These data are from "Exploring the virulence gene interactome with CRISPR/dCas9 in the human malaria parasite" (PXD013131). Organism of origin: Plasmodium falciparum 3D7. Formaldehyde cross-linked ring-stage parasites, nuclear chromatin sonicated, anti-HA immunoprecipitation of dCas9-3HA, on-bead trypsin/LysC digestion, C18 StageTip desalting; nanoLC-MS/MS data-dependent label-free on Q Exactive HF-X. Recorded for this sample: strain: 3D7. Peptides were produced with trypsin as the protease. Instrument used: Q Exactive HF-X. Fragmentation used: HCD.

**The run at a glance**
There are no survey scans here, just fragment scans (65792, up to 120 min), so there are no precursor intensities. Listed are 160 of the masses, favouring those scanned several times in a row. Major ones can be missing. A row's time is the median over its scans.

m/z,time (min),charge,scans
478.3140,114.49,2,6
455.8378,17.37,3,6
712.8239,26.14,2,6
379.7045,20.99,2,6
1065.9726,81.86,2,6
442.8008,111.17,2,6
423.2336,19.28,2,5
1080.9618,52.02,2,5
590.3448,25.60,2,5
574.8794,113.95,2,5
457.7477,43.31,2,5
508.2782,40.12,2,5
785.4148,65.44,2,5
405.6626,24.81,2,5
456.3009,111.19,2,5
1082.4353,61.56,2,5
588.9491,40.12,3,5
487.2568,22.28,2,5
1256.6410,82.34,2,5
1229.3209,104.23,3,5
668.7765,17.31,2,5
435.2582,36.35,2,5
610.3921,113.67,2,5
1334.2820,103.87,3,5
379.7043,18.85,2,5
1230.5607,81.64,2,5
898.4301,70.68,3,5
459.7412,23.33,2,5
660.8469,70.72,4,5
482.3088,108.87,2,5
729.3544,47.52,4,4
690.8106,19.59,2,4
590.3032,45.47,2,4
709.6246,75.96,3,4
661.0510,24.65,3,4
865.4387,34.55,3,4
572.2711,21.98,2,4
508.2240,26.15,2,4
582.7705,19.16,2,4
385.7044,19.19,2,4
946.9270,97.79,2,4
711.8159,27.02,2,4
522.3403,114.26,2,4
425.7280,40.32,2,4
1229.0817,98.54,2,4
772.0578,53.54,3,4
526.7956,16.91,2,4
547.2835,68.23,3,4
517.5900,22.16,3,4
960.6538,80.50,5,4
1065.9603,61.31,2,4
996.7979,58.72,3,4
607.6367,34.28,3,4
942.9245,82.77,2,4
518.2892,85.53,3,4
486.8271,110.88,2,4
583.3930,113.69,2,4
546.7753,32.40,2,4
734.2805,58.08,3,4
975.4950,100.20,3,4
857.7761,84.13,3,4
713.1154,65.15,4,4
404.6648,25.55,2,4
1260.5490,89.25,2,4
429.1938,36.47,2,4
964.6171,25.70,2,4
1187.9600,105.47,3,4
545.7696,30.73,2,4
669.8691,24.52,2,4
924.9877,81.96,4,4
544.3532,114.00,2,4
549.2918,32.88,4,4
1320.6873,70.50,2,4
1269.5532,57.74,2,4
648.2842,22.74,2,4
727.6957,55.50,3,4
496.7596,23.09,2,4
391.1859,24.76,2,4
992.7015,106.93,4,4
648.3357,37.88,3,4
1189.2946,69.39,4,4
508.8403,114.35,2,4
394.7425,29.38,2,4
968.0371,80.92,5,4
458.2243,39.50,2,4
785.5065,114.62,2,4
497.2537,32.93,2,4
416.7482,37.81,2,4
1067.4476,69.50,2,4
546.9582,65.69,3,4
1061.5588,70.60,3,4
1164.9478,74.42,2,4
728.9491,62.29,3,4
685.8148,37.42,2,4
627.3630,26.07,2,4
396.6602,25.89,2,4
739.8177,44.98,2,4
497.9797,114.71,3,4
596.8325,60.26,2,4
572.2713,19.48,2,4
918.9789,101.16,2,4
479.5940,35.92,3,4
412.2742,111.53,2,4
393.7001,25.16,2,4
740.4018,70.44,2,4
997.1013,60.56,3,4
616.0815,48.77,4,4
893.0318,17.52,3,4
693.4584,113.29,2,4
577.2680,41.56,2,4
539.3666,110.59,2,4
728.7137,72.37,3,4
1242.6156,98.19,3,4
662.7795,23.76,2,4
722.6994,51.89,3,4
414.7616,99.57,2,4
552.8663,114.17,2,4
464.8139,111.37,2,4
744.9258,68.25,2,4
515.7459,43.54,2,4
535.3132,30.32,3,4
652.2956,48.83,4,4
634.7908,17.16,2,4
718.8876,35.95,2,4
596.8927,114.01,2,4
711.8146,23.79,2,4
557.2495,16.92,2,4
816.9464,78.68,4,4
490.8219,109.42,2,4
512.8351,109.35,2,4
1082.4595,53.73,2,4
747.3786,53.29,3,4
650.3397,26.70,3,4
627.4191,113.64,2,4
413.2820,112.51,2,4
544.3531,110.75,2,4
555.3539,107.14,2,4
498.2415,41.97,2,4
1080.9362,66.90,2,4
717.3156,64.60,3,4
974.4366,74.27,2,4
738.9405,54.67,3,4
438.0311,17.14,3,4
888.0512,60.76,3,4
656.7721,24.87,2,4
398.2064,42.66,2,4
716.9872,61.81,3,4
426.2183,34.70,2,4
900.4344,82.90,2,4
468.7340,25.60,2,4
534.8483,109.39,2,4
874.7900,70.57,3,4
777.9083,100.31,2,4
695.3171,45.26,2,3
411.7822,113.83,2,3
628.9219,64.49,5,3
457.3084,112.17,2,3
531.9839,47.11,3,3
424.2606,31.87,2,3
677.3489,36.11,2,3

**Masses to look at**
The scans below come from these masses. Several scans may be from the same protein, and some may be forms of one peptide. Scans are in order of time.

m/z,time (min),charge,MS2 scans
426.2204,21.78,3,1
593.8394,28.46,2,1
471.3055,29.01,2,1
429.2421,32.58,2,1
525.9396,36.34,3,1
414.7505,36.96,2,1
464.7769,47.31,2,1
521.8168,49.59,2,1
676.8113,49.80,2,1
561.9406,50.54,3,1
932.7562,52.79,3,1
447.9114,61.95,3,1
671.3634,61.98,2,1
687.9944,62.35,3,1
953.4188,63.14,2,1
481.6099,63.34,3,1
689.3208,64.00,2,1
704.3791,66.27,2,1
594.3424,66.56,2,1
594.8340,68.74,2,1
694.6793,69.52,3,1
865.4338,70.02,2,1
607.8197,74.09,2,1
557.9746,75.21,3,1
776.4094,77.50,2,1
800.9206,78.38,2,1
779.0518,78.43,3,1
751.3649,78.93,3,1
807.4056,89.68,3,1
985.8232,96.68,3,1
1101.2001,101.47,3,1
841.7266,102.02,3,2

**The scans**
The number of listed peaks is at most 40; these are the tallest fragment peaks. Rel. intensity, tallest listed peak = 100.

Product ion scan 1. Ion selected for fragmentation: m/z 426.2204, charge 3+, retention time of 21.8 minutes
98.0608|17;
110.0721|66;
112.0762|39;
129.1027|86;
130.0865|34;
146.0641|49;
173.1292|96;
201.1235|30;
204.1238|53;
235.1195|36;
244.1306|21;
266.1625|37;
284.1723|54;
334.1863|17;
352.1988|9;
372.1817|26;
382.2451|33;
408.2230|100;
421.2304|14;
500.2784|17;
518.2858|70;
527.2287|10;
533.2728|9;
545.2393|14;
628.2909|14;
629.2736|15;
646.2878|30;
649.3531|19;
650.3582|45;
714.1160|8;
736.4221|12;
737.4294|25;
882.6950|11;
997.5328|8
Marked peaks: 284.1723 -> y2 +HK; 421.2304 -> y3 +H; 518.2858 -> y4 +P; 545.2393 -> b4; 646.2878 -> b5 +T; 129.1027 -> y1-H2O; 130.0865 -> y1-NH3; 266.1625 -> y2-H2O; 527.2287 -> b4-H2O; 146.0641 -> a1; 372.1817 -> internal PHH; 110.0721 -> H immonium
Peptide: [Acetyl]-MDKQTLPHHK, probable
Protein: 40S ribosomal protein S10, putative (PF3D7_0719700, Q8IBQ5)

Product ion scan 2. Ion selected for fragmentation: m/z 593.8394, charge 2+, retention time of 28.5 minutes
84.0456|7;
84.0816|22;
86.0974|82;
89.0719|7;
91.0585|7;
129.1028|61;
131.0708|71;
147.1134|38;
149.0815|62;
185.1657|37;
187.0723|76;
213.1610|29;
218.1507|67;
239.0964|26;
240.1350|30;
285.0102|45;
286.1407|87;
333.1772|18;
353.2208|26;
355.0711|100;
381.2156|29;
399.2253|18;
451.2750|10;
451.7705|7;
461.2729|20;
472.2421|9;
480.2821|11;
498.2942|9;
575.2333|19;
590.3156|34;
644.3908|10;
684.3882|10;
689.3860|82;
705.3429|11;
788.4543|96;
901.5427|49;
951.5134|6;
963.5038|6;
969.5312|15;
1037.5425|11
Marked peaks: 147.1134 -> y1 +K; 218.1507 -> y2 +A; 333.1772 -> y3 +D; 461.2729 -> y4 +K; 590.3156 -> y5 +E; 689.3860 -> y6 +V; 788.4543 -> y7 +V; 901.5427 -> y8 +I; 451.2750 -> y8^2+; 187.0723 -> b2 +EG; 286.1407 -> b3 +V; 399.2253 -> b4 +I; 498.2942 -> b5 +V; 969.5312 -> b9; 129.1028 -> y1-H2O; 381.2156 -> b4-H2O; 480.2821 -> b5-H2O; 951.5134 -> b9-H2O; 185.1657 -> internal VI-CO; 213.1610 -> internal VI; 472.2421 -> internal VEKD; 84.0456 -> E-H2O immonium; 84.0816 -> K-NH3 immonium; 86.0974 -> L/I immonium
Peptide: EGVIVVEKDAK, confident
Protein: 40S ribosomal protein S10, putative (PF3D7_0719700, Q8IBQ5)

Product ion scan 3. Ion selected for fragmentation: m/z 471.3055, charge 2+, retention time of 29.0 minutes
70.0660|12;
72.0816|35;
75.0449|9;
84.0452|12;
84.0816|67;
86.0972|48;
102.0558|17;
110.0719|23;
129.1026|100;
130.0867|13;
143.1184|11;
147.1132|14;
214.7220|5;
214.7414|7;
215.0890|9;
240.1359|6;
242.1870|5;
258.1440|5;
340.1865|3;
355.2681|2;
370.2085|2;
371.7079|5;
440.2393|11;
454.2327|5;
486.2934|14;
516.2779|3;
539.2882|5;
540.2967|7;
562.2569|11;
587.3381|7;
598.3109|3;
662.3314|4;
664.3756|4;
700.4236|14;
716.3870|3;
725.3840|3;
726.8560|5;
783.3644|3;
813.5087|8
Marked peaks: 147.1132 -> y1 +K; 486.2934 -> y4 +PLE; 587.3381 -> y5 +T; 700.4236 -> y6 +I; 813.5087 -> y7 +I; 242.1870 -> b2 +KI; 355.2681 -> b3 +I; 129.1026 -> y1-H2O; 130.0867 -> y1-NH3; 258.1440 -> y2-H2O; 340.1865 -> internal PLE; 70.0660 -> P immonium; 84.0452 -> E-H2O immonium; 84.0816 -> K-NH3 immonium; 86.0972 -> L/I immonium; 102.0558 -> E immonium
Peptide: KIITPLEK, confident
Protein: H/ACA ribonucleoprotein complex subunit 4, putative (PF3D7_1417500, Q8ILS0)

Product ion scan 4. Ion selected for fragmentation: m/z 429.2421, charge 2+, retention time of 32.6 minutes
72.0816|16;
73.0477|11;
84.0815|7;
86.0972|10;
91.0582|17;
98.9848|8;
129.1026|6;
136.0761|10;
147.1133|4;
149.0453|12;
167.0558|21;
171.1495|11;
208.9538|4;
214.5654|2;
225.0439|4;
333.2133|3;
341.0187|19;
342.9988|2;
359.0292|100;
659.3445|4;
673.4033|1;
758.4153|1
Marked peaks: 147.1133 -> y1 +K; 333.2133 -> y3 +SV; 659.3445 -> y5 +YY; 758.4153 -> y6 +V; 129.1026 -> y1-H2O; 171.1495 -> a2; 72.0816 -> V immonium; 84.0815 -> K-NH3 immonium; 136.0761 -> Y immonium
Peptide: VVYYSVK, confident
Protein: Protein CINCH (PF3D7_0407800, Q9U0K8)

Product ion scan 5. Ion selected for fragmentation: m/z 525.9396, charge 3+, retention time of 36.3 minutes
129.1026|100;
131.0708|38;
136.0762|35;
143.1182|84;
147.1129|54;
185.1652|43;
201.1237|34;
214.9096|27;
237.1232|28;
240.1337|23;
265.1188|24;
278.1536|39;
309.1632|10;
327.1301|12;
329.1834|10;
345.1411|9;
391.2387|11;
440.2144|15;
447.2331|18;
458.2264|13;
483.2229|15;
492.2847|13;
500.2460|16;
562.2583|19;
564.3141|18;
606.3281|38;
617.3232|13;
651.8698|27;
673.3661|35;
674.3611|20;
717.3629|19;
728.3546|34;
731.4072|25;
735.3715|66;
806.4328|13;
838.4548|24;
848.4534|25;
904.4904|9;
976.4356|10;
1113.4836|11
Marked peaks: 147.1129 -> y1 +K; 278.1536 -> y2 +M; 391.2387 -> y3 +L; 492.2847 -> y4 +T; 606.3281 -> y5 +N; 735.3715 -> y6 +E; 848.4534 -> y7 +I; 728.3546 -> b7; 129.1026 -> y1-H2O; 717.3629 -> y6-H2O; 201.1237 -> a2; 327.1301 -> internal ENT-H2O; 329.1834 -> internal NTL; 345.1411 -> internal ENT; 458.2264 -> internal IENT
Peptide: VEKGGEQIENTLMK, confident
Protein: COPI associated protein (PF3D7_1409400, Q8IM01)

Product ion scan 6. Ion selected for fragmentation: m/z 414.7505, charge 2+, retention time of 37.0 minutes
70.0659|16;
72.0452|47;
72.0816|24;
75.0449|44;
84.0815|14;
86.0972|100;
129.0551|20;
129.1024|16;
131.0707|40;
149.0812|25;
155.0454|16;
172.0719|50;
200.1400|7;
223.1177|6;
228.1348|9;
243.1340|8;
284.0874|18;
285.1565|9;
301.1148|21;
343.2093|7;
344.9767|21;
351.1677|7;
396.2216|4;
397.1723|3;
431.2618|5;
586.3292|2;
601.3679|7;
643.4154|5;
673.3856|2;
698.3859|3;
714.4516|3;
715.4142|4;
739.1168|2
Marked peaks: 431.2618 -> y4; 601.3679 -> y6 +GI; 715.4142 -> y7 +N; 228.1348 -> b2 +LN; 285.1565 -> b3 +G; 129.1024 -> y1-H2O; 698.3859 -> y7-NH3; 200.1400 -> a2; 84.0815 -> K-NH3 immonium; 86.0972 -> L/I immonium
Peptide: LNGINLGK, probable
Protein: Multidrug resistance-associated protein 1 (PF3D7_0112200, Q9U0N4)

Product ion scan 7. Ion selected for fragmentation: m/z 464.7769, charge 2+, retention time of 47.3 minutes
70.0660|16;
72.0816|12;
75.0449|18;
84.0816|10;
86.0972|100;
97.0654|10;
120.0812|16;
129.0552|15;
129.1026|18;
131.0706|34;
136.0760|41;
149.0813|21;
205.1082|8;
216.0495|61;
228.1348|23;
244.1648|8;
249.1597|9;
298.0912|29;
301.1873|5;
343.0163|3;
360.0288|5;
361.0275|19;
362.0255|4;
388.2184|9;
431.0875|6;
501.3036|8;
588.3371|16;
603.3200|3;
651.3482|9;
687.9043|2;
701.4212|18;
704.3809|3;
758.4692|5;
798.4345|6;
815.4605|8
Marked peaks: 244.1648 -> y2 +PK; 301.1873 -> y3 +G; 388.2184 -> y4 +S; 501.3036 -> y5 +L; 588.3371 -> y6 +S; 701.4212 -> y7 +L; 815.4605 -> y8 +N; 228.1348 -> b2 +LN; 129.1026 -> y1-H2O; 798.4345 -> y8-NH3; 70.0660 -> P immonium; 84.0816 -> K-NH3 immonium; 86.0972 -> L/I immonium
Peptide: LNLSLSGPK, confident
Protein: Aconitate hydratase (PF3D7_1342100, Q8IDR8)

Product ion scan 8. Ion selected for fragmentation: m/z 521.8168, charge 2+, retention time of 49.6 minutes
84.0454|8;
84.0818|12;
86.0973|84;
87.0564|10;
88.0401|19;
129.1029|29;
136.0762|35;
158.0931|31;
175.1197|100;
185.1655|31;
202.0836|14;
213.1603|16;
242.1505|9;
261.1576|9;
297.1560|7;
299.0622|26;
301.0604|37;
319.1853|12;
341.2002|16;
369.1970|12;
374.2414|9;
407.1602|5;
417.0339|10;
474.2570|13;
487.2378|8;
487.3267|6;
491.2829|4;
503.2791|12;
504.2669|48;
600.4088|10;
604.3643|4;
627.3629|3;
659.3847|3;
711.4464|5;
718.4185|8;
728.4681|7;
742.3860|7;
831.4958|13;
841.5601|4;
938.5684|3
Marked peaks: 261.1576 -> y2 +NK; 374.2414 -> y3 +L; 487.3267 -> y4 +I; 600.4088 -> y5 +I; 728.4681 -> y6 +Q; 841.5601 -> y7 +I; 202.0836 -> b2 +NS; 129.1029 -> y1-H2O; 711.4464 -> y6-NH3; 297.1560 -> b3-H2O; 87.0564 -> a1; 84.0454 -> Q-NH3 immonium; 84.0818 -> K-NH3 immonium; 86.0973 -> L/I immonium
Peptide: NSIQIILNK, confident
Protein: Nucleolar complex protein 2, putative (PF3D7_1340300, Q8IDT3)

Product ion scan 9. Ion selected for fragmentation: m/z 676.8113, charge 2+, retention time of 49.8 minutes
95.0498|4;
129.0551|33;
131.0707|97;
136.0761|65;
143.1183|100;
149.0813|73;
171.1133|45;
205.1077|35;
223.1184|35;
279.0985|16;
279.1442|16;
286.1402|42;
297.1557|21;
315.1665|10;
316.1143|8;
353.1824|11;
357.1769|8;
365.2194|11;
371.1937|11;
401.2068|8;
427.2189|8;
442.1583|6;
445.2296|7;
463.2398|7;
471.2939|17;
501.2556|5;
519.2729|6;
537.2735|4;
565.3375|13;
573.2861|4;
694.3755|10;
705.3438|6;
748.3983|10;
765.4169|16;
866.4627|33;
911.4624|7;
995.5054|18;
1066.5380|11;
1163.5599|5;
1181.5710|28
Marked peaks: 471.2939 -> y4; 748.3983 -> y6 +YN; 911.4624 -> y7 +Y; 279.0985 -> b2 +YD; 442.1583 -> b3 +Y; 136.0761 -> Y immonium
Peptide: YDYYYNPNIK, probable
Protein: Serine/threonine-protein phosphatase PGAM5, mitochondrial (PF3D7_0413500, Q8I1V2)

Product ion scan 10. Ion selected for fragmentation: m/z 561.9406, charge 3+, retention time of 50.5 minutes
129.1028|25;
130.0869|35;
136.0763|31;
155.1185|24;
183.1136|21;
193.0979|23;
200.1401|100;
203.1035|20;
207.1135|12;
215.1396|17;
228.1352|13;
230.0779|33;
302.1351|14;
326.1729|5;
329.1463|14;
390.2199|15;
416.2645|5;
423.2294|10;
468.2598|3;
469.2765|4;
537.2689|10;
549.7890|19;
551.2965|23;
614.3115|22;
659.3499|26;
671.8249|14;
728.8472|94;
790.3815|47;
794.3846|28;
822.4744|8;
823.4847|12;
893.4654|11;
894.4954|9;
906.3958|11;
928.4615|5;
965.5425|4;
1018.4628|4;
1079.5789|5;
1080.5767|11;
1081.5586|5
Marked peaks: 551.2965 -> y4; 468.2598 -> y7^2+ +RLD; 549.7890 -> y8^2+ +Y; 614.3115 -> y9^2+ +E; 671.8249 -> y10^2+ +D; 728.8472 -> y11^2+ +N; 228.1352 -> b2 +NI; 200.1401 -> a2; 230.0779 -> internal ND; 136.0763 -> Y immonium
Peptide: NINDEYRLDQTFR, confident
Protein: Glideosome associated protein with multiple membrane spans 3 (PF3D7_1406800, Q8IM26)

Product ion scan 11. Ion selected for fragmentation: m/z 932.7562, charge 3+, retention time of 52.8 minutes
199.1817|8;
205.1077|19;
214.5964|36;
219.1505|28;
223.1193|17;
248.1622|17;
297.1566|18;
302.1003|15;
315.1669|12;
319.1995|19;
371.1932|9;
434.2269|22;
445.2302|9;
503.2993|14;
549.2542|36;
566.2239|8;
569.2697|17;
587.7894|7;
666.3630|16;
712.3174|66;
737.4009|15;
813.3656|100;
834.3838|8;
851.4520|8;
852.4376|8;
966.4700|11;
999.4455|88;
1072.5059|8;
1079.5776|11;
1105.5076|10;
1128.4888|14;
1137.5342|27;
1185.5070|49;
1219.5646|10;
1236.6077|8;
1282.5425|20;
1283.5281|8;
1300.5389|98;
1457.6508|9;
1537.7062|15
Marked peaks: none
Peptide: unknown

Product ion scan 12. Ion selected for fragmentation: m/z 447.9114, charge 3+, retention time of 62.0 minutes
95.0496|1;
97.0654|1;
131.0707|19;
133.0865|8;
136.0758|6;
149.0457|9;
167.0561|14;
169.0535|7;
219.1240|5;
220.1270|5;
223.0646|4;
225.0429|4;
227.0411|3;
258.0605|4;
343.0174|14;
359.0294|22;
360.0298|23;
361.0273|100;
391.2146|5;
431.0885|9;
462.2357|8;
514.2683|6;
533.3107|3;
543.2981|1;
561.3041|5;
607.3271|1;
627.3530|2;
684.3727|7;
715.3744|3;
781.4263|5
Marked peaks: 514.2683 -> y4; 627.3530 -> y5 +L; 684.3727 -> y6 +G; 781.4263 -> y7 +P; 391.2146 -> y7^2+; 607.3271 -> y11^2+; 462.2357 -> b4; 561.3041 -> b5 +V; 715.3744 -> b7 +PG; 543.2981 -> b5-H2O; 533.3107 -> a5; 136.0758 -> Y immonium
Peptide: KGFEVPGLYGFK, confident
Protein: Succinate dehydrogenase subunit 4, putative (PF3D7_1010300, Q8IJU2)

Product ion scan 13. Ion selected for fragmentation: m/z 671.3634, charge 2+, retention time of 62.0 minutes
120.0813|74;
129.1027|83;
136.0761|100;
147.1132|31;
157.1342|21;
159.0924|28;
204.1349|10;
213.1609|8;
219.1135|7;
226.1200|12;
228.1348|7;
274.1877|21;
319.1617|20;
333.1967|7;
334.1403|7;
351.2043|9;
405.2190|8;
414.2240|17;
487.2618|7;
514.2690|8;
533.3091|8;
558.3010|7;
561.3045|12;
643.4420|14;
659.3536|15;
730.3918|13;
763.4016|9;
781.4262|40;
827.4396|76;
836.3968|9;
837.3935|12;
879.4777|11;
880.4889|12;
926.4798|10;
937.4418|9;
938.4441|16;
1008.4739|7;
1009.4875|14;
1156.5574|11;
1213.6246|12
The same neutral mass as scan 12, in a different charge state and at about the same time. Shared peaks include that scan's b5, y4 and y7.
Marked peaks: 147.1132 -> y1 +K; 351.2043 -> y3 +GF; 514.2690 -> y4 +Y; 781.4262 -> y7 +PGL; 880.4889 -> y8 +V; 1213.6246 -> y11 +GFE; 333.1967 -> b3 +KGF; 561.3045 -> b5 +EV; 129.1027 -> y1-H2O; 487.2618 -> b9-H2O^2+; 533.3091 -> a5; 334.1403 -> internal GFE; 120.0813 -> F immonium; 136.0761 -> Y immonium
Peptide: KGFEVPGLYGFK, confident
Protein: Succinate dehydrogenase subunit 4, putative (PF3D7_1010300, Q8IJU2)
Probably mixed in: YGTITQVYYVPATAQSPR [z=3] - 558.3010 -> y5; 659.3536 -> y6; 763.4016 -> b7; 827.4396 -> y8

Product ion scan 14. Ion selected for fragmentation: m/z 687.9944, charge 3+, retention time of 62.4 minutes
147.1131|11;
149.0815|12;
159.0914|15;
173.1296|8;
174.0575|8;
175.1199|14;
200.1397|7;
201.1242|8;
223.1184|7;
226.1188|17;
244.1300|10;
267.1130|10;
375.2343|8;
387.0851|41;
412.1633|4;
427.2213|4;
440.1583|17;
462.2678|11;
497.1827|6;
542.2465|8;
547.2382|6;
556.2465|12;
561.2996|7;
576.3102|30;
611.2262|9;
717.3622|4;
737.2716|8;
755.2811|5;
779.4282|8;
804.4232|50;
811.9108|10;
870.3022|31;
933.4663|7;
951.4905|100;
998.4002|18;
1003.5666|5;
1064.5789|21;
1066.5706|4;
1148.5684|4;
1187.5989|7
Marked peaks: 175.1199 -> y1 +R; 375.2343 -> y3 +IS; 462.2678 -> y4 +S; 576.3102 -> y5 +N; 804.4232 -> y7 +DL; 951.4905 -> y8 +F; 1064.5789 -> y9 +I; 811.9108 -> y15^2+; 174.0575 -> b1 +[Acetyl]-M; 440.1583 -> b3 +EH; 497.1827 -> b4 +G; 611.2262 -> b5 +N; 755.2811 -> b7 +GS; 870.3022 -> b8 +D; 998.4002 -> b9 +K; 556.2465 -> b10^2+ +I; 737.2716 -> b7-H2O; 547.2382 -> b10-H2O^2+; 412.1633 -> a3; 173.1296 -> internal SI-CO; 201.1242 -> internal SI; 244.1300 -> internal DK
Peptide: [Acetyl]-MEHGNGSDKIFDLNSISR, confident
Protein: Dynamin-like protein, putative (PF3D7_1218500, Q8I5M3)

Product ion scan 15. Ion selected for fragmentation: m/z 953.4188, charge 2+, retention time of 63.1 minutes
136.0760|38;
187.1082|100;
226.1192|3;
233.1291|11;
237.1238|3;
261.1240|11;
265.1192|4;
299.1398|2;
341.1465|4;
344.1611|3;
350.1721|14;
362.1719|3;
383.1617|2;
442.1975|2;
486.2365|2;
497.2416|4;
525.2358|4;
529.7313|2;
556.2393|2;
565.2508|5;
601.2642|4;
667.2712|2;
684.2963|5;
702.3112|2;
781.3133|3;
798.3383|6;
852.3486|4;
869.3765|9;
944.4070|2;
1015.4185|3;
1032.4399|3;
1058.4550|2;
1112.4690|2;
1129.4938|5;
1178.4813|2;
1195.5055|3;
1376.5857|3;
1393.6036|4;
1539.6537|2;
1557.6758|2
Marked peaks: 187.1082 -> y2 +PA; 350.1721 -> y3 +Y; 265.1192 -> b2 +YT; 362.1719 -> b3 +P; 525.2358 -> b4 +Y; 1393.6036 -> b12; 344.1611 -> b3-H2O; 1376.5857 -> b12-NH3; 1539.6537 -> b13-NH3; 237.1238 -> a2; 497.2416 -> a4; 944.4070 -> p-H2O^2+; 226.1192 -> internal PQ; 233.1291 -> internal PY-CO; 261.1240 -> internal PY; 341.1465 -> internal PQD; 442.1975 -> internal PQDT; 486.2365 -> internal PYPQ; 556.2393 -> internal PQDTN; 601.2642 -> internal PYPQD; 684.2963 -> internal PQDTNQ; 702.3112 -> internal PYPQDT; 136.0760 -> Y immonium
Peptide: YTPYPQDTNQNAYYPA, probable
Protein: Glideosome associated protein with multiple membrane spans 3 (PF3D7_1406800, Q8IM26)

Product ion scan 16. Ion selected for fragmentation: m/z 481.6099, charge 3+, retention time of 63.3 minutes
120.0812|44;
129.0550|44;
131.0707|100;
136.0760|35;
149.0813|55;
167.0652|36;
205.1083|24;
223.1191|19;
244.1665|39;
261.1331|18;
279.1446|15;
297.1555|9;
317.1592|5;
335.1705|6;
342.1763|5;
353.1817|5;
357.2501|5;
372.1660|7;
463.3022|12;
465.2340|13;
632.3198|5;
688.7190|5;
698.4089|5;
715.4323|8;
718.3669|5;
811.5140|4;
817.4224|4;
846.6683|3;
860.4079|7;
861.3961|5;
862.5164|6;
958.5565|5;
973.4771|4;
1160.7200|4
Marked peaks: 244.1665 -> y2 +PK; 357.2501 -> y3 +L; 698.4089 -> y6 +NNI; 811.5140 -> y7 +L; 958.5565 -> y8 +F; 632.3198 -> b5; 973.4771 -> b8 +LNN; 342.1763 -> internal LNN; 372.1660 -> internal YAH; 120.0812 -> F immonium; 136.0760 -> Y immonium
Peptide: IYAHFLNNILPK, confident
Protein: Dynamin-like protein, putative (PF3D7_1218500, Q8I5M3)

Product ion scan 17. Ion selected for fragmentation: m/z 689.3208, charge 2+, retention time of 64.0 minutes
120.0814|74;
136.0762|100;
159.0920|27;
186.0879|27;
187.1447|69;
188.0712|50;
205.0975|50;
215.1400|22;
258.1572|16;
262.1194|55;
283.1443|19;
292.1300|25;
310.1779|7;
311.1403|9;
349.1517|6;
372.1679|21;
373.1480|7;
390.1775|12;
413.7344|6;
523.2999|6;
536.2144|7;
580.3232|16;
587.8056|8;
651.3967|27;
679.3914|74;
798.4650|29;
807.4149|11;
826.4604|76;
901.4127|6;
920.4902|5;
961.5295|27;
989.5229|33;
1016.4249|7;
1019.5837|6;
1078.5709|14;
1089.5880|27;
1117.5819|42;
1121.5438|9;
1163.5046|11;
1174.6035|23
Marked peaks: 310.1779 -> y2 +YK; 901.4127 -> y7; 1163.5046 -> y9 +FD; 215.1400 -> b2 +TL; 187.1447 -> a2; 120.0814 -> F immonium; 136.0762 -> Y immonium
Peptide: TLFDNTFNDYK, probable
Protein: Reticulocyte-binding protein homolog 2a (RH2a, Q8IDX6) (or a close relative)

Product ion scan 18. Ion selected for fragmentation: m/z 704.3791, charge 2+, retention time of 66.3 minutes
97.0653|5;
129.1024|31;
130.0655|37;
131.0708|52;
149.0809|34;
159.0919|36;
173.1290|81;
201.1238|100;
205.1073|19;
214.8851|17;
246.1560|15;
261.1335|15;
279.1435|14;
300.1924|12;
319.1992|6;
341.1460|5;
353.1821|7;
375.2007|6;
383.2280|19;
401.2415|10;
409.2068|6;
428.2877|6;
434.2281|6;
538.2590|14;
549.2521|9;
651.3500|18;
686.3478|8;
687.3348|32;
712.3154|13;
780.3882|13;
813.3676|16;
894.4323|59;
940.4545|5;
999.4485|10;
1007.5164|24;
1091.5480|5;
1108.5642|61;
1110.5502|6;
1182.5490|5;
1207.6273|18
Marked peaks: 246.1560 -> y2 +AR; 375.2007 -> y3 +E; 538.2590 -> y4 +Y; 651.3500 -> y5 +L; 780.3882 -> y6 +E; 894.4323 -> y7 +N; 1007.5164 -> y8 +I; 1108.5642 -> y9 +T; 1207.6273 -> y10 +V; 201.1238 -> b2 +SL; 300.1924 -> b3 +V; 401.2415 -> b4 +T; 383.2280 -> b4-H2O; 173.1290 -> a2
Peptide: SLVTINELYEAR, confident
Protein: ATP-dependent zinc metalloprotease FTSH 1 (PF3D7_1239700, Q8I526)

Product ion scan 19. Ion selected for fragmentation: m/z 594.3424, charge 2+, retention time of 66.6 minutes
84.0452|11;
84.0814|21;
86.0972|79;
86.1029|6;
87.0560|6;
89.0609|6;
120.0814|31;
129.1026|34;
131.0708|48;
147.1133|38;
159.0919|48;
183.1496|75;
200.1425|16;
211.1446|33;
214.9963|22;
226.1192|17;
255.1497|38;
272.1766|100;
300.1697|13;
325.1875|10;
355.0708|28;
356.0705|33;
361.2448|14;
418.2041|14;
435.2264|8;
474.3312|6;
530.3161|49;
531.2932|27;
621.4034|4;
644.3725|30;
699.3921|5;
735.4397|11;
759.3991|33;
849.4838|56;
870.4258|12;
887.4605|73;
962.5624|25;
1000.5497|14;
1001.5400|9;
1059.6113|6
Marked peaks: 147.1133 -> y1 +K; 361.2448 -> y3 +TL; 474.3312 -> y4 +L; 621.4034 -> y5 +F; 735.4397 -> y6 +N; 849.4838 -> y7 +N; 962.5624 -> y8 +L; 1059.6113 -> y9 +P; 530.3161 -> y9^2+; 226.1192 -> b3 +GAP; 129.1026 -> y1-H2O; 325.1875 -> internal PLN; 84.0814 -> K-NH3 immonium; 86.0972 -> L/I immonium; 87.0560 -> N immonium; 120.0814 -> F immonium
Peptide: GAPLNNFLTLK, confident
Protein: Ubiquitin-like domain-containing protein (PF3D7_0819600, Q8IB31)
Probably mixed in: WIQDILNER [z=2] - 300.1697 -> b2; 418.2041 -> y3; 531.2932 -> y4; 644.3725 -> y5; 759.3991 -> y6; 887.4605 -> y7; 1000.5497 -> y8

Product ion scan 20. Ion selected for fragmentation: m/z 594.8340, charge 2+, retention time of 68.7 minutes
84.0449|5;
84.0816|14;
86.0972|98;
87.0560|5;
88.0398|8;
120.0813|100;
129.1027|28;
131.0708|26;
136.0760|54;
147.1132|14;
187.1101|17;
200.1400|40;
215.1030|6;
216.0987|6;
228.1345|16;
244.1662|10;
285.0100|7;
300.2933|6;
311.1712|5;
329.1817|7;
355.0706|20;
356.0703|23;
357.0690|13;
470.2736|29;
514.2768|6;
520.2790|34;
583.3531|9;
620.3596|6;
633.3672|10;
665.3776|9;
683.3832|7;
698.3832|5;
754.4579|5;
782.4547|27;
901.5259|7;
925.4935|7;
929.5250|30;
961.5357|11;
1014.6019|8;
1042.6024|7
Marked peaks: 147.1132 -> y1 +K; 520.2790 -> y4 +PFE; 633.3672 -> y5 +L; 961.5357 -> y8 +TNI; 228.1345 -> b2 +NL; 329.1817 -> b3 +T; 129.1027 -> y1-H2O; 311.1712 -> b3-H2O; 87.0560 -> a1; 200.1400 -> a2; 216.0987 -> internal TN; 84.0449 -> E-H2O immonium; 84.0816 -> K-NH3 immonium; 86.0972 -> L/I immonium; 120.0813 -> F immonium
Peptide: NLTNILPFEK, confident
Protein: Protein CINCH (PF3D7_0407800, Q9U0K8)

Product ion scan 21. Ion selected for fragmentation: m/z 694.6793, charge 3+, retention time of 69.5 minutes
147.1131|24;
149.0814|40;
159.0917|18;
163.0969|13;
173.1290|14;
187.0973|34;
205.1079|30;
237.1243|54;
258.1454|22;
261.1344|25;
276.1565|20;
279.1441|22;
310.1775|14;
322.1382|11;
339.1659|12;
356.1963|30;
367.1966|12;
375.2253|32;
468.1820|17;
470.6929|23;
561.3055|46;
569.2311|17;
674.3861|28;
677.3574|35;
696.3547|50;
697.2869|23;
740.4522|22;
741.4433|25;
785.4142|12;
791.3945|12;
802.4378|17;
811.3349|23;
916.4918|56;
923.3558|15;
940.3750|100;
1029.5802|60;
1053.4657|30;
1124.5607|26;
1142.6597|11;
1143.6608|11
Marked peaks: 147.1131 -> y1 +K; 276.1565 -> y2 +E; 375.2253 -> y3 +V; 561.3055 -> y4 +W; 674.3861 -> y5 +L; 802.4378 -> y6 +Q; 916.4918 -> y7 +N; 1029.5802 -> y8 +L; 1142.6597 -> y9 +I; 468.1820 -> b4; 569.2311 -> b5 +T; 697.2869 -> b6 +Q; 811.3349 -> b7 +N; 940.3750 -> b8 +E; 470.6929 -> b8^2+; 1053.4657 -> b9 +I; 258.1454 -> y2-H2O; 785.4142 -> y6-NH3; 923.3558 -> b8-NH3; 356.1963 -> internal LNQ; 159.0917 -> W immonium; 1143.6608 -> y9 13C
Peptide: DTHNTQNEILNQLWVEK, confident
Protein: Replication factor C subunit 1 (PF3D7_0219600, O96271)

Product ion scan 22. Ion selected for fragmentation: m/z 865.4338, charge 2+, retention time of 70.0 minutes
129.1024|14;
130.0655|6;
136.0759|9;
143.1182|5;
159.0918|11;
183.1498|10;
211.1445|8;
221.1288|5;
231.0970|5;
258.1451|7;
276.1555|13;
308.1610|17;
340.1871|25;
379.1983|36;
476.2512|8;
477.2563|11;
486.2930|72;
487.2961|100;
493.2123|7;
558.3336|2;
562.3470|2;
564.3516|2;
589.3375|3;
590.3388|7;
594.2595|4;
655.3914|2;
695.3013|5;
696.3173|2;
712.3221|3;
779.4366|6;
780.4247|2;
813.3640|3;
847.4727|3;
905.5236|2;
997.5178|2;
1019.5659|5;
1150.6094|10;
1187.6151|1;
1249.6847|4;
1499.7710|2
Marked peaks: 564.3516 -> y4; 905.5236 -> y7 +NNL; 1019.5659 -> y8 +N; 1150.6094 -> y9 +M; 1249.6847 -> y10 +V; 1499.7710 -> y12 +SY; 231.0970 -> b2 +TE; 136.0759 -> Y immonium
Peptide: TESYVMNNNLYLLR, probable
Protein: Reticulocyte-binding protein homolog 2a (RH2a, Q8IDX6) (or a close relative)

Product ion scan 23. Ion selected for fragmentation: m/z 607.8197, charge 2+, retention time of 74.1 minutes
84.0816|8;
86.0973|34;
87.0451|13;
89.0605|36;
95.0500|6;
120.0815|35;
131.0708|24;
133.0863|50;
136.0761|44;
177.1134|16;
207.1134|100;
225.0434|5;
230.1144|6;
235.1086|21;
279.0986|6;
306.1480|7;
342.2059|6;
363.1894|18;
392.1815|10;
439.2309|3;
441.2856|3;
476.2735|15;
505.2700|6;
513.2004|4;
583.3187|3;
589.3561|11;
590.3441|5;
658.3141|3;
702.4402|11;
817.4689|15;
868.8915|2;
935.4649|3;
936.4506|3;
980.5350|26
Marked peaks: 363.1894 -> y3 +SEK; 476.2735 -> y4 +I; 589.3561 -> y5 +I; 702.4402 -> y6 +I; 817.4689 -> y7 +D; 980.5350 -> y8 +Y; 235.1086 -> b2 +SF; 513.2004 -> b4 +YD; 207.1134 -> a2; 279.0986 -> internal YD; 342.2059 -> internal DII; 392.1815 -> internal YDI; 505.2700 -> internal YDII; 84.0816 -> K-NH3 immonium; 86.0973 -> L/I immonium; 120.0815 -> F immonium; 136.0761 -> Y immonium
Peptide: SFYDIIISEK, confident
Protein: Reticulocyte-binding protein homolog 2a (RH2a, Q8IDX6) (or a close relative)

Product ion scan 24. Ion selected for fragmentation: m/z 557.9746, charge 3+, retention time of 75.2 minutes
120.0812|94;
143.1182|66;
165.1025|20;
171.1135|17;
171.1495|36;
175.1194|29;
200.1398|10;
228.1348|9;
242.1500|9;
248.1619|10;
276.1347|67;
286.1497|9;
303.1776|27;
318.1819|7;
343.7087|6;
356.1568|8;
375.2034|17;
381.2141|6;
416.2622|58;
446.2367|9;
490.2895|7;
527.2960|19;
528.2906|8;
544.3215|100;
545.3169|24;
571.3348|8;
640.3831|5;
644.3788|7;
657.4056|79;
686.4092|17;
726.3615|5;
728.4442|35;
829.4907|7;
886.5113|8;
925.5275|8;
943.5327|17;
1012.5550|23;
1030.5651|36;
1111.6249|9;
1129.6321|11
Marked peaks: 248.1619 -> y2 +TK; 490.2895 -> y4 +LE; 686.4092 -> y6 +PV; 343.7087 -> y6^2+; 726.3615 -> b6; 171.1495 -> a2; 120.0812 -> F immonium
Peptide: VVNFHELFPVLETK, probable
Protein: Uncharacterized protein (PF3D7_1248700, Q8I4U7)

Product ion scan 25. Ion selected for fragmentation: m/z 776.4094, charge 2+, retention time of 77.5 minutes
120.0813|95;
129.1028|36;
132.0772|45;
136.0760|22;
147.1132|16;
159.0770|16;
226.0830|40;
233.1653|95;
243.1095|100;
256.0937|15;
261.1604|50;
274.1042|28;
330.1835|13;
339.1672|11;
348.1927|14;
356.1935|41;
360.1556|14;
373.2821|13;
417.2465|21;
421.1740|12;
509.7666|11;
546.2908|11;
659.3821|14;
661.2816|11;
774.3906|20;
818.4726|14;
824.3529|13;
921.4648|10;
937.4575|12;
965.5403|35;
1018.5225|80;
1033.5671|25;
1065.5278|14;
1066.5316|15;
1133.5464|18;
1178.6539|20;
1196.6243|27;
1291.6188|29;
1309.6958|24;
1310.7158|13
Marked peaks: 147.1132 -> y1 +K; 373.2821 -> y3 +IL; 1033.5671 -> y9; 1196.6243 -> y10 +Y; 243.1095 -> b2 +NQ; 356.1935 -> b3 +L; 129.1028 -> y1-H2O; 226.0830 -> b2-NH3; 339.1672 -> b3-NH3; 136.0760 -> Y immonium
Peptide: NQLYSDMDVIILK, probable
Protein: Protein CINCH (PF3D7_0407800, Q9U0K8)

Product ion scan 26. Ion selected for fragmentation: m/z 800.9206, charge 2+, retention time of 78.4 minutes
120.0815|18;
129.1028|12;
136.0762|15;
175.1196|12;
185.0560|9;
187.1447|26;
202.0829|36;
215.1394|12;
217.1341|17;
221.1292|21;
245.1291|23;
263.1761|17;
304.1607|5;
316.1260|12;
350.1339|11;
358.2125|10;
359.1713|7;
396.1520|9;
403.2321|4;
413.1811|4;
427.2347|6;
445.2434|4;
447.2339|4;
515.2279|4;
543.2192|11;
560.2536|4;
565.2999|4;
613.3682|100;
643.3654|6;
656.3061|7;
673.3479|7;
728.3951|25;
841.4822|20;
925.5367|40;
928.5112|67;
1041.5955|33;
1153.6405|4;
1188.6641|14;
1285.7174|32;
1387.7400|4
Marked peaks: 175.1196 -> y1 +R; 304.1607 -> y2 +E; 403.2321 -> y3 +V; 613.3682 -> y5 +PI; 728.3951 -> y6 +D; 841.4822 -> y7 +I; 928.5112 -> y8 +S; 1041.5955 -> y9 +L; 1188.6641 -> y10 +F; 1285.7174 -> y11 +P; 643.3654 -> y11^2+; 202.0829 -> b2 +SN; 316.1260 -> b3 +N; 413.1811 -> b4 +P; 560.2536 -> b5 +F; 185.0560 -> b2-NH3; 396.1520 -> b4-NH3; 543.2192 -> b5-NH3; 656.3061 -> b6-NH3; 217.1341 -> internal PF-CO; 245.1291 -> internal PF; 358.2125 -> internal PFL; 359.1713 -> internal NPF; 445.2434 -> internal PFLS; 120.0815 -> F immonium
Peptide: SNNPFLSIDPIVER, confident
Protein: Folate transporter 2 (PF3D7_1116500, Q8IIK1)

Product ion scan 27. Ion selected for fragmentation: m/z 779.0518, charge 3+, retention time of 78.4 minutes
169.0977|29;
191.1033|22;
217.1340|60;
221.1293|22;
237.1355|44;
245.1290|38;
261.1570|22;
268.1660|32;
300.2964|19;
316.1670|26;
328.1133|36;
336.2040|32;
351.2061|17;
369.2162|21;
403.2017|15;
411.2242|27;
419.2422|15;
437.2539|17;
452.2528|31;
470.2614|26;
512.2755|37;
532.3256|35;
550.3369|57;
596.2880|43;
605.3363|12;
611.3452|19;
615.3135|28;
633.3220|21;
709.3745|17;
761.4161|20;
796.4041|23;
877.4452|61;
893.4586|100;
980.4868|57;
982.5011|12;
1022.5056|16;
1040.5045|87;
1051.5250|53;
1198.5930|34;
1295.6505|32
Marked peaks: 261.1570 -> y2 +NK; 596.2880 -> y5 +GFM; 709.3745 -> y6 +I; 796.4041 -> y7 +S; 893.4586 -> y8 +P; 980.4868 -> y9 +S; 1051.5250 -> y10 +A; 1198.5930 -> y11 +F; 1295.6505 -> y12 +P; 237.1355 -> b2 +VH; 336.2040 -> b3 +V; 437.2539 -> b4 +T; 550.3369 -> b5 +L; 877.4452 -> b8 +PDD; 1040.5045 -> b9 +Y; 419.2422 -> b4-H2O; 532.3256 -> b5-H2O; 1022.5056 -> b9-H2O; 217.1340 -> internal PF-CO; 245.1290 -> internal PF; 316.1670 -> internal PFA; 328.1133 -> internal PDD; 403.2017 -> internal PFAS
Peptide: VHVTLPDDYPFASPSIGFMNK, confident
Protein: Ubiquitin-conjugating enzyme E2, putative (PF3D7_1033900, Q8IJ70)

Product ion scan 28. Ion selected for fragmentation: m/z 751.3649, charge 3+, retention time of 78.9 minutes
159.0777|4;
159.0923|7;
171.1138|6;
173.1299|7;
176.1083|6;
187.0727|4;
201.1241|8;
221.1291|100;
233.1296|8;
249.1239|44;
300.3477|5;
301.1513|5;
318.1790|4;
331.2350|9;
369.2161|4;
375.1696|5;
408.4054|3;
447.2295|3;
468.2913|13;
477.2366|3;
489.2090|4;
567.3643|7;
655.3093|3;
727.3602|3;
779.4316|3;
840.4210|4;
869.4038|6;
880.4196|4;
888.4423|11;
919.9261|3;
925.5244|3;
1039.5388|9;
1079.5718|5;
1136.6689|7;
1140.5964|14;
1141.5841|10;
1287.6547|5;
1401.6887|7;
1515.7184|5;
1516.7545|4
Marked peaks: 331.2350 -> y3 +ALK; 468.2913 -> y4 +H; 567.3643 -> y5 +V; 1039.5388 -> y9; 1140.5964 -> y10 +T; 1287.6547 -> y11 +F; 1401.6887 -> y12 +N; 1515.7184 -> y13 +N; 888.4423 -> y15^2+ +PY; 249.1239 -> b2 +TF; 477.2366 -> b4 +ID; 221.1291 -> a2; 375.1696 -> internal PYN; 489.2090 -> internal PYNN
Peptide: TFIDPYNNFTDDEIVHALK, confident
Protein: Multidrug resistance-associated protein 1 (PF3D7_0112200, Q9U0N4)

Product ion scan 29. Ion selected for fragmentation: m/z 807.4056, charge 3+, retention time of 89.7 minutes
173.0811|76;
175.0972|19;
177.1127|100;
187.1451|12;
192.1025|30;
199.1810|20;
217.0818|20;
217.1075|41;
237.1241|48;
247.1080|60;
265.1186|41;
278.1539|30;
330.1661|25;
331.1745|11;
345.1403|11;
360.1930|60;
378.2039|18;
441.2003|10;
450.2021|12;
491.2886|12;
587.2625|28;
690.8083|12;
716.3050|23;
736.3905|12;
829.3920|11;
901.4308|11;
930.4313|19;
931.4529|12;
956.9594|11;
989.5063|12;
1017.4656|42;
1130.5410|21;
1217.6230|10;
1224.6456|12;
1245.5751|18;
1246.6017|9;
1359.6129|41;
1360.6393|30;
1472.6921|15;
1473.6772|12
Marked peaks: 278.1539 -> y2 +MK; 450.2021 -> y4 +GD; 587.2625 -> y5 +H; 716.3050 -> y6 +E; 829.3920 -> y7 +I; 930.4313 -> y8 +T; 1017.4656 -> y9 +S; 1130.5410 -> y10 +L; 1245.5751 -> y11 +D; 1359.6129 -> y12 +N; 1472.6921 -> y13 +L; 901.4308 -> y16^2+ +SEL; 265.1186 -> b2 +YT; 378.2039 -> b3 +I; 491.2886 -> b4 +L; 956.9594 -> y17-NH3^2+; 247.1080 -> b2-H2O; 360.1930 -> b3-H2O; 237.1241 -> a2; 217.0818 -> internal SE; 330.1661 -> internal SEL; 345.1403 -> internal QSE
Peptide: YTILQSELLNDLSTIEHGDMK, confident
Protein: Multidrug resistance-associated protein 1 (PF3D7_0112200, Q9U0N4)

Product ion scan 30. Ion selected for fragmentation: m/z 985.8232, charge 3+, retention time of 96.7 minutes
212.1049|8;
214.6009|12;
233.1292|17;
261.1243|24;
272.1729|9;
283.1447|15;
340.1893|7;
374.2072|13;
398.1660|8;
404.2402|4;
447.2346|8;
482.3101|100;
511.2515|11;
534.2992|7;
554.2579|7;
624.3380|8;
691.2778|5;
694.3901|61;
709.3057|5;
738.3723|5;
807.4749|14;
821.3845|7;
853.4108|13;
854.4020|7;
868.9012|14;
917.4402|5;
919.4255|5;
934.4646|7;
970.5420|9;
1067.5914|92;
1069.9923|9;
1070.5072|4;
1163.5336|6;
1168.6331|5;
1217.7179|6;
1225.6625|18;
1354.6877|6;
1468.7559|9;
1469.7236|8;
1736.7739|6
Marked peaks: 272.1729 -> y2 +PR; 482.3101 -> y4 +PL; 694.3901 -> y6 +PD; 807.4749 -> y7 +L; 404.2402 -> y7^2+; 970.5420 -> y8 +Y; 1067.5914 -> y9 +P; 534.2992 -> y9^2+; 1168.6331 -> y10 +T; 1225.6625 -> y11 +G; 1468.7559 -> y13 +NE; 821.3845 -> b7; 934.4646 -> b8 +I; 1163.5336 -> b10 +ND; 691.2778 -> b6-NH3; 917.4402 -> b8-NH3; 1469.7236 -> b13-H2O; 283.1447 -> a2; 212.1049 -> internal PN; 233.1292 -> internal PY-CO; 261.1243 -> internal PY; 374.2072 -> internal PYL; 398.1660 -> internal PDAN; 511.2515 -> internal PDANL; 624.3380 -> internal PDANLI
Peptide: YFPDANLINDPNLNEGTPYLPDPLPR, confident
Protein: Serine/threonine-protein phosphatase PGAM5, mitochondrial (PF3D7_0413500, Q8I1V2)

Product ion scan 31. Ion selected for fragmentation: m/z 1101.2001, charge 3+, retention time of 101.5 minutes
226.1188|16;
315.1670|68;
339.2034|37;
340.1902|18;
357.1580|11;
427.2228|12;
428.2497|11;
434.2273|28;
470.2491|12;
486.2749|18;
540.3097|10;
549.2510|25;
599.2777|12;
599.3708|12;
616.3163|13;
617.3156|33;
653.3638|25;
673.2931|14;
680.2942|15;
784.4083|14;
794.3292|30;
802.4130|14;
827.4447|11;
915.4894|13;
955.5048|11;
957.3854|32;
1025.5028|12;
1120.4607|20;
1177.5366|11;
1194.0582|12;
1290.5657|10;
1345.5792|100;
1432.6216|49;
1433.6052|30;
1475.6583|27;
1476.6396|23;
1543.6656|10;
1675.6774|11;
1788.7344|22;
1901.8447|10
Marked peaks: 434.2273 -> y4; 549.2510 -> y5 +D; 680.2942 -> y6 +M; 794.3292 -> y7 +N; 957.3854 -> y8 +Y; 1120.4607 -> y9 +Y; 1345.5792 -> y11 +PQ; 673.2931 -> y11^2+; 1432.6216 -> y12 +S; 1788.7344 -> y15 +NNQ; 1901.8447 -> y16 +I; 1194.0582 -> y20^2+; 315.1670 -> b3 +SNL; 428.2497 -> b4 +I; 616.3163 -> b6 +GM; 802.4130 -> b8 +SV; 915.4894 -> b9 +L; 1543.6656 -> y13-NH3; 599.2777 -> b6-NH3; 784.4083 -> b8-H2O; 226.1188 -> internal PQ; 339.2034 -> internal PLQ; 486.2749 -> internal PLQF
Peptide: SNLIGMSVLPLQFINNQSPQYYNMDGTEK, confident
Protein: Aconitate hydratase (PF3D7_1342100, Q8IDR8)

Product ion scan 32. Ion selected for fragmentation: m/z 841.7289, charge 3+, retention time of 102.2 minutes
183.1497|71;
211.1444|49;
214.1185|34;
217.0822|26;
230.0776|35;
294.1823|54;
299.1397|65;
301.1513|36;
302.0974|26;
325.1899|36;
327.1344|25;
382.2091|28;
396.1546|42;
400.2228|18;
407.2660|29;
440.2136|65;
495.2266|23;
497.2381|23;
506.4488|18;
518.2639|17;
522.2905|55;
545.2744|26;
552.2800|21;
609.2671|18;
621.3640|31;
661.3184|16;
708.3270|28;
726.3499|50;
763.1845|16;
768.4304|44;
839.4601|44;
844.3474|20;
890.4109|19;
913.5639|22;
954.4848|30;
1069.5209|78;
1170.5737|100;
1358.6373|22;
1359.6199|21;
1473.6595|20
Marked peaks: 294.1823 -> y2 +FK; 407.2660 -> y3 +L; 522.2905 -> y4 +D; 621.3640 -> y5 +V; 768.4304 -> y6 +F; 839.4601 -> y7 +A; 954.4848 -> y8 +D; 1069.5209 -> y9 +D; 1170.5737 -> y10 +T; 1358.6373 -> y12 +GM; 1473.6595 -> y13 +D; 327.1344 -> b2 +YY; 726.3499 -> b6; 890.4109 -> y16-H2O^2+; 396.1546 -> b3-H2O; 495.2266 -> b4-H2O; 609.2671 -> b5-H2O; 708.3270 -> b6-H2O; 299.1397 -> a2; 183.1497 -> internal PL-CO; 211.1444 -> internal PL; 214.1185 -> internal VN; 217.0822 -> internal TD; 230.0776 -> internal ND; 301.1513 -> internal SVN; 302.0974 -> internal DDA; 325.1899 -> internal PLN; 400.2228 -> internal SVNV; 440.2136 -> internal PLND; 497.2381 -> internal PLNDG
Peptide: YYSVNVPLNDGMTDDAFVDLFK, confident
Protein: Histone deacetylase (PF3D7_0925700, Q7K6A1)

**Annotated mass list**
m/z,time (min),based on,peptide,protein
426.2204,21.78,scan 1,[Acetyl]-MDKQTLPHHK,"40S ribosomal protein S10, putative (Q8IBQ5)"
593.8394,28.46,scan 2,EGVIVVEKDAK,"40S ribosomal protein S10, putative (Q8IBQ5)"
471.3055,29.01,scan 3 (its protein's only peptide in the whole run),KIITPLEK,"H/ACA ribonucleoprotein complex subunit 4, putative (Q8ILS0) (rests on one peptide)"
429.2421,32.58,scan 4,VVYYSVK,Protein CINCH (Q9U0K8)
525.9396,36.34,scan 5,VEKGGEQIENTLMK,COPI associated protein (Q8IM01)
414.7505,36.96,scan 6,LNGINLGK,Multidrug resistance-associated protein 1 (Q9U0N4)
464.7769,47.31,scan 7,LNLSLSGPK,Aconitate hydratase (Q8IDR8)
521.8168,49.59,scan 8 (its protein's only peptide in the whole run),NSIQIILNK,"Nucleolar complex protein 2, putative (Q8IDT3) (rests on one peptide)"
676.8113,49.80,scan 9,YDYYYNPNIK,"Serine/threonine-protein phosphatase PGAM5, mitochondrial (Q8I1V2)"
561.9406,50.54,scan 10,NINDEYRLDQTFR,Glideosome associated protein with multiple membrane spans 3 (Q8IM26)
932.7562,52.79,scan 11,no label,-
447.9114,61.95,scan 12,KGFEVPGLYGFK,"Succinate dehydrogenase subunit 4, putative (Q8IJU2)"
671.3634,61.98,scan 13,KGFEVPGLYGFK,"Succinate dehydrogenase subunit 4, putative (Q8IJU2)"
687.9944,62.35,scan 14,[Acetyl]-MEHGNGSDKIFDLNSISR,"Dynamin-like protein, putative (Q8I5M3)"
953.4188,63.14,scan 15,YTPYPQDTNQNAYYPA,Glideosome associated protein with multiple membrane spans 3 (Q8IM26)
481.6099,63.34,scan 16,IYAHFLNNILPK,"Dynamin-like protein, putative (Q8I5M3)"
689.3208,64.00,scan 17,TLFDNTFNDYK,RH2a (or a close relative)
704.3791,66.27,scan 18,SLVTINELYEAR,ATP-dependent zinc metalloprotease FTSH 1 (Q8I526)
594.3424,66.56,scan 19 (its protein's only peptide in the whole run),GAPLNNFLTLK,Ubiquitin-like domain-containing protein (Q8IB31) (rests on one peptide)
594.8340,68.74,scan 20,NLTNILPFEK,Protein CINCH (Q9U0K8)
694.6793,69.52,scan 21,DTHNTQNEILNQLWVEK,Replication factor C subunit 1 (O96271)
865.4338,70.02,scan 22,TESYVMNNNLYLLR,RH2a (or a close relative)
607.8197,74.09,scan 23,SFYDIIISEK,RH2a (or a close relative)
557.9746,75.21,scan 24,VVNFHELFPVLETK,Uncharacterized protein (Q8I4U7)
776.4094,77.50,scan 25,NQLYSDMDVIILK,Protein CINCH (Q9U0K8)
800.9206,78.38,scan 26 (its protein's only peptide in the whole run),SNNPFLSIDPIVER,PF3D7_1116500 (rests on one peptide)
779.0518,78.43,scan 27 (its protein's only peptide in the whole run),VHVTLPDDYPFASPSIGFMNK,"Ubiquitin-conjugating enzyme E2, putative (Q8IJ70) (rests on one peptide)"
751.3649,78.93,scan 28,TFIDPYNNFTDDEIVHALK,Multidrug resistance-associated protein 1 (Q9U0N4)
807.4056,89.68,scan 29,YTILQSELLNDLSTIEHGDMK,Multidrug resistance-associated protein 1 (Q9U0N4)
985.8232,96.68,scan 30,YFPDANLINDPNLNEGTPYLPDPLPR,"Serine/threonine-protein phosphatase PGAM5, mitochondrial (Q8I1V2)"
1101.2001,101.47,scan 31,SNLIGMSVLPLQFINNQSPQYYNMDGTEK,Aconitate hydratase (Q8IDR8)
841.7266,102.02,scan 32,YYSVNVPLNDGMTDDAFVDLFK,Histone deacetylase (Q7K6A1)

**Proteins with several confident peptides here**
- Scans 1 and 2: 2 peptides of 40S ribosomal protein S10, putative (PF3D7_0719700, Q8IBQ5). These scans cover residues 1-10 and 29-39 of its 137 residues.
- Scans 4, 20 and 25: 3 peptides of Protein CINCH (PF3D7_0407800, Q9U0K8). These scans cover residues 274-283, 497-503 and 1439-1451 of its 1960 residues.
- Scans 6, 28 and 29: 3 peptides of Multidrug resistance-associated protein 1 (PF3D7_0112200, Q9U0N4). These scans cover residues 759-779 and 1648-1674 of its 1822 residues.
- Scans 7 and 31: 2 peptides of Aconitate hydratase (PF3D7_1342100, Q8IDR8). These scans cover residues 377-385 and 818-846 of its 909 residues.
- Scans 9 and 30: 2 peptides of Serine/threonine-protein phosphatase PGAM5, mitochondrial (PF3D7_0413500, Q8I1V2). These scans cover residues 75-84 and 171-196 of its 295 residues.
- Scans 10 and 15: 2 peptides of Glideosome associated protein with multiple membrane spans 3 (PF3D7_1406800, Q8IM26). These scans cover residues 65-77 and 269-284 of its 284 residues.
- Scans 14 and 16: 2 peptides of Dynamin-like protein, putative (PF3D7_1218500, Q8I5M3). These scans cover residues 2-19 and 935-946 of its 1061 residues.
- Scans 17, 22 and 23: 3 peptides of Reticulocyte-binding protein homolog 2a (RH2a, Q8IDX6). These scans cover residues 242-252, 296-309 and 527-536 of its 3130 residues. Each could also come from a close relative.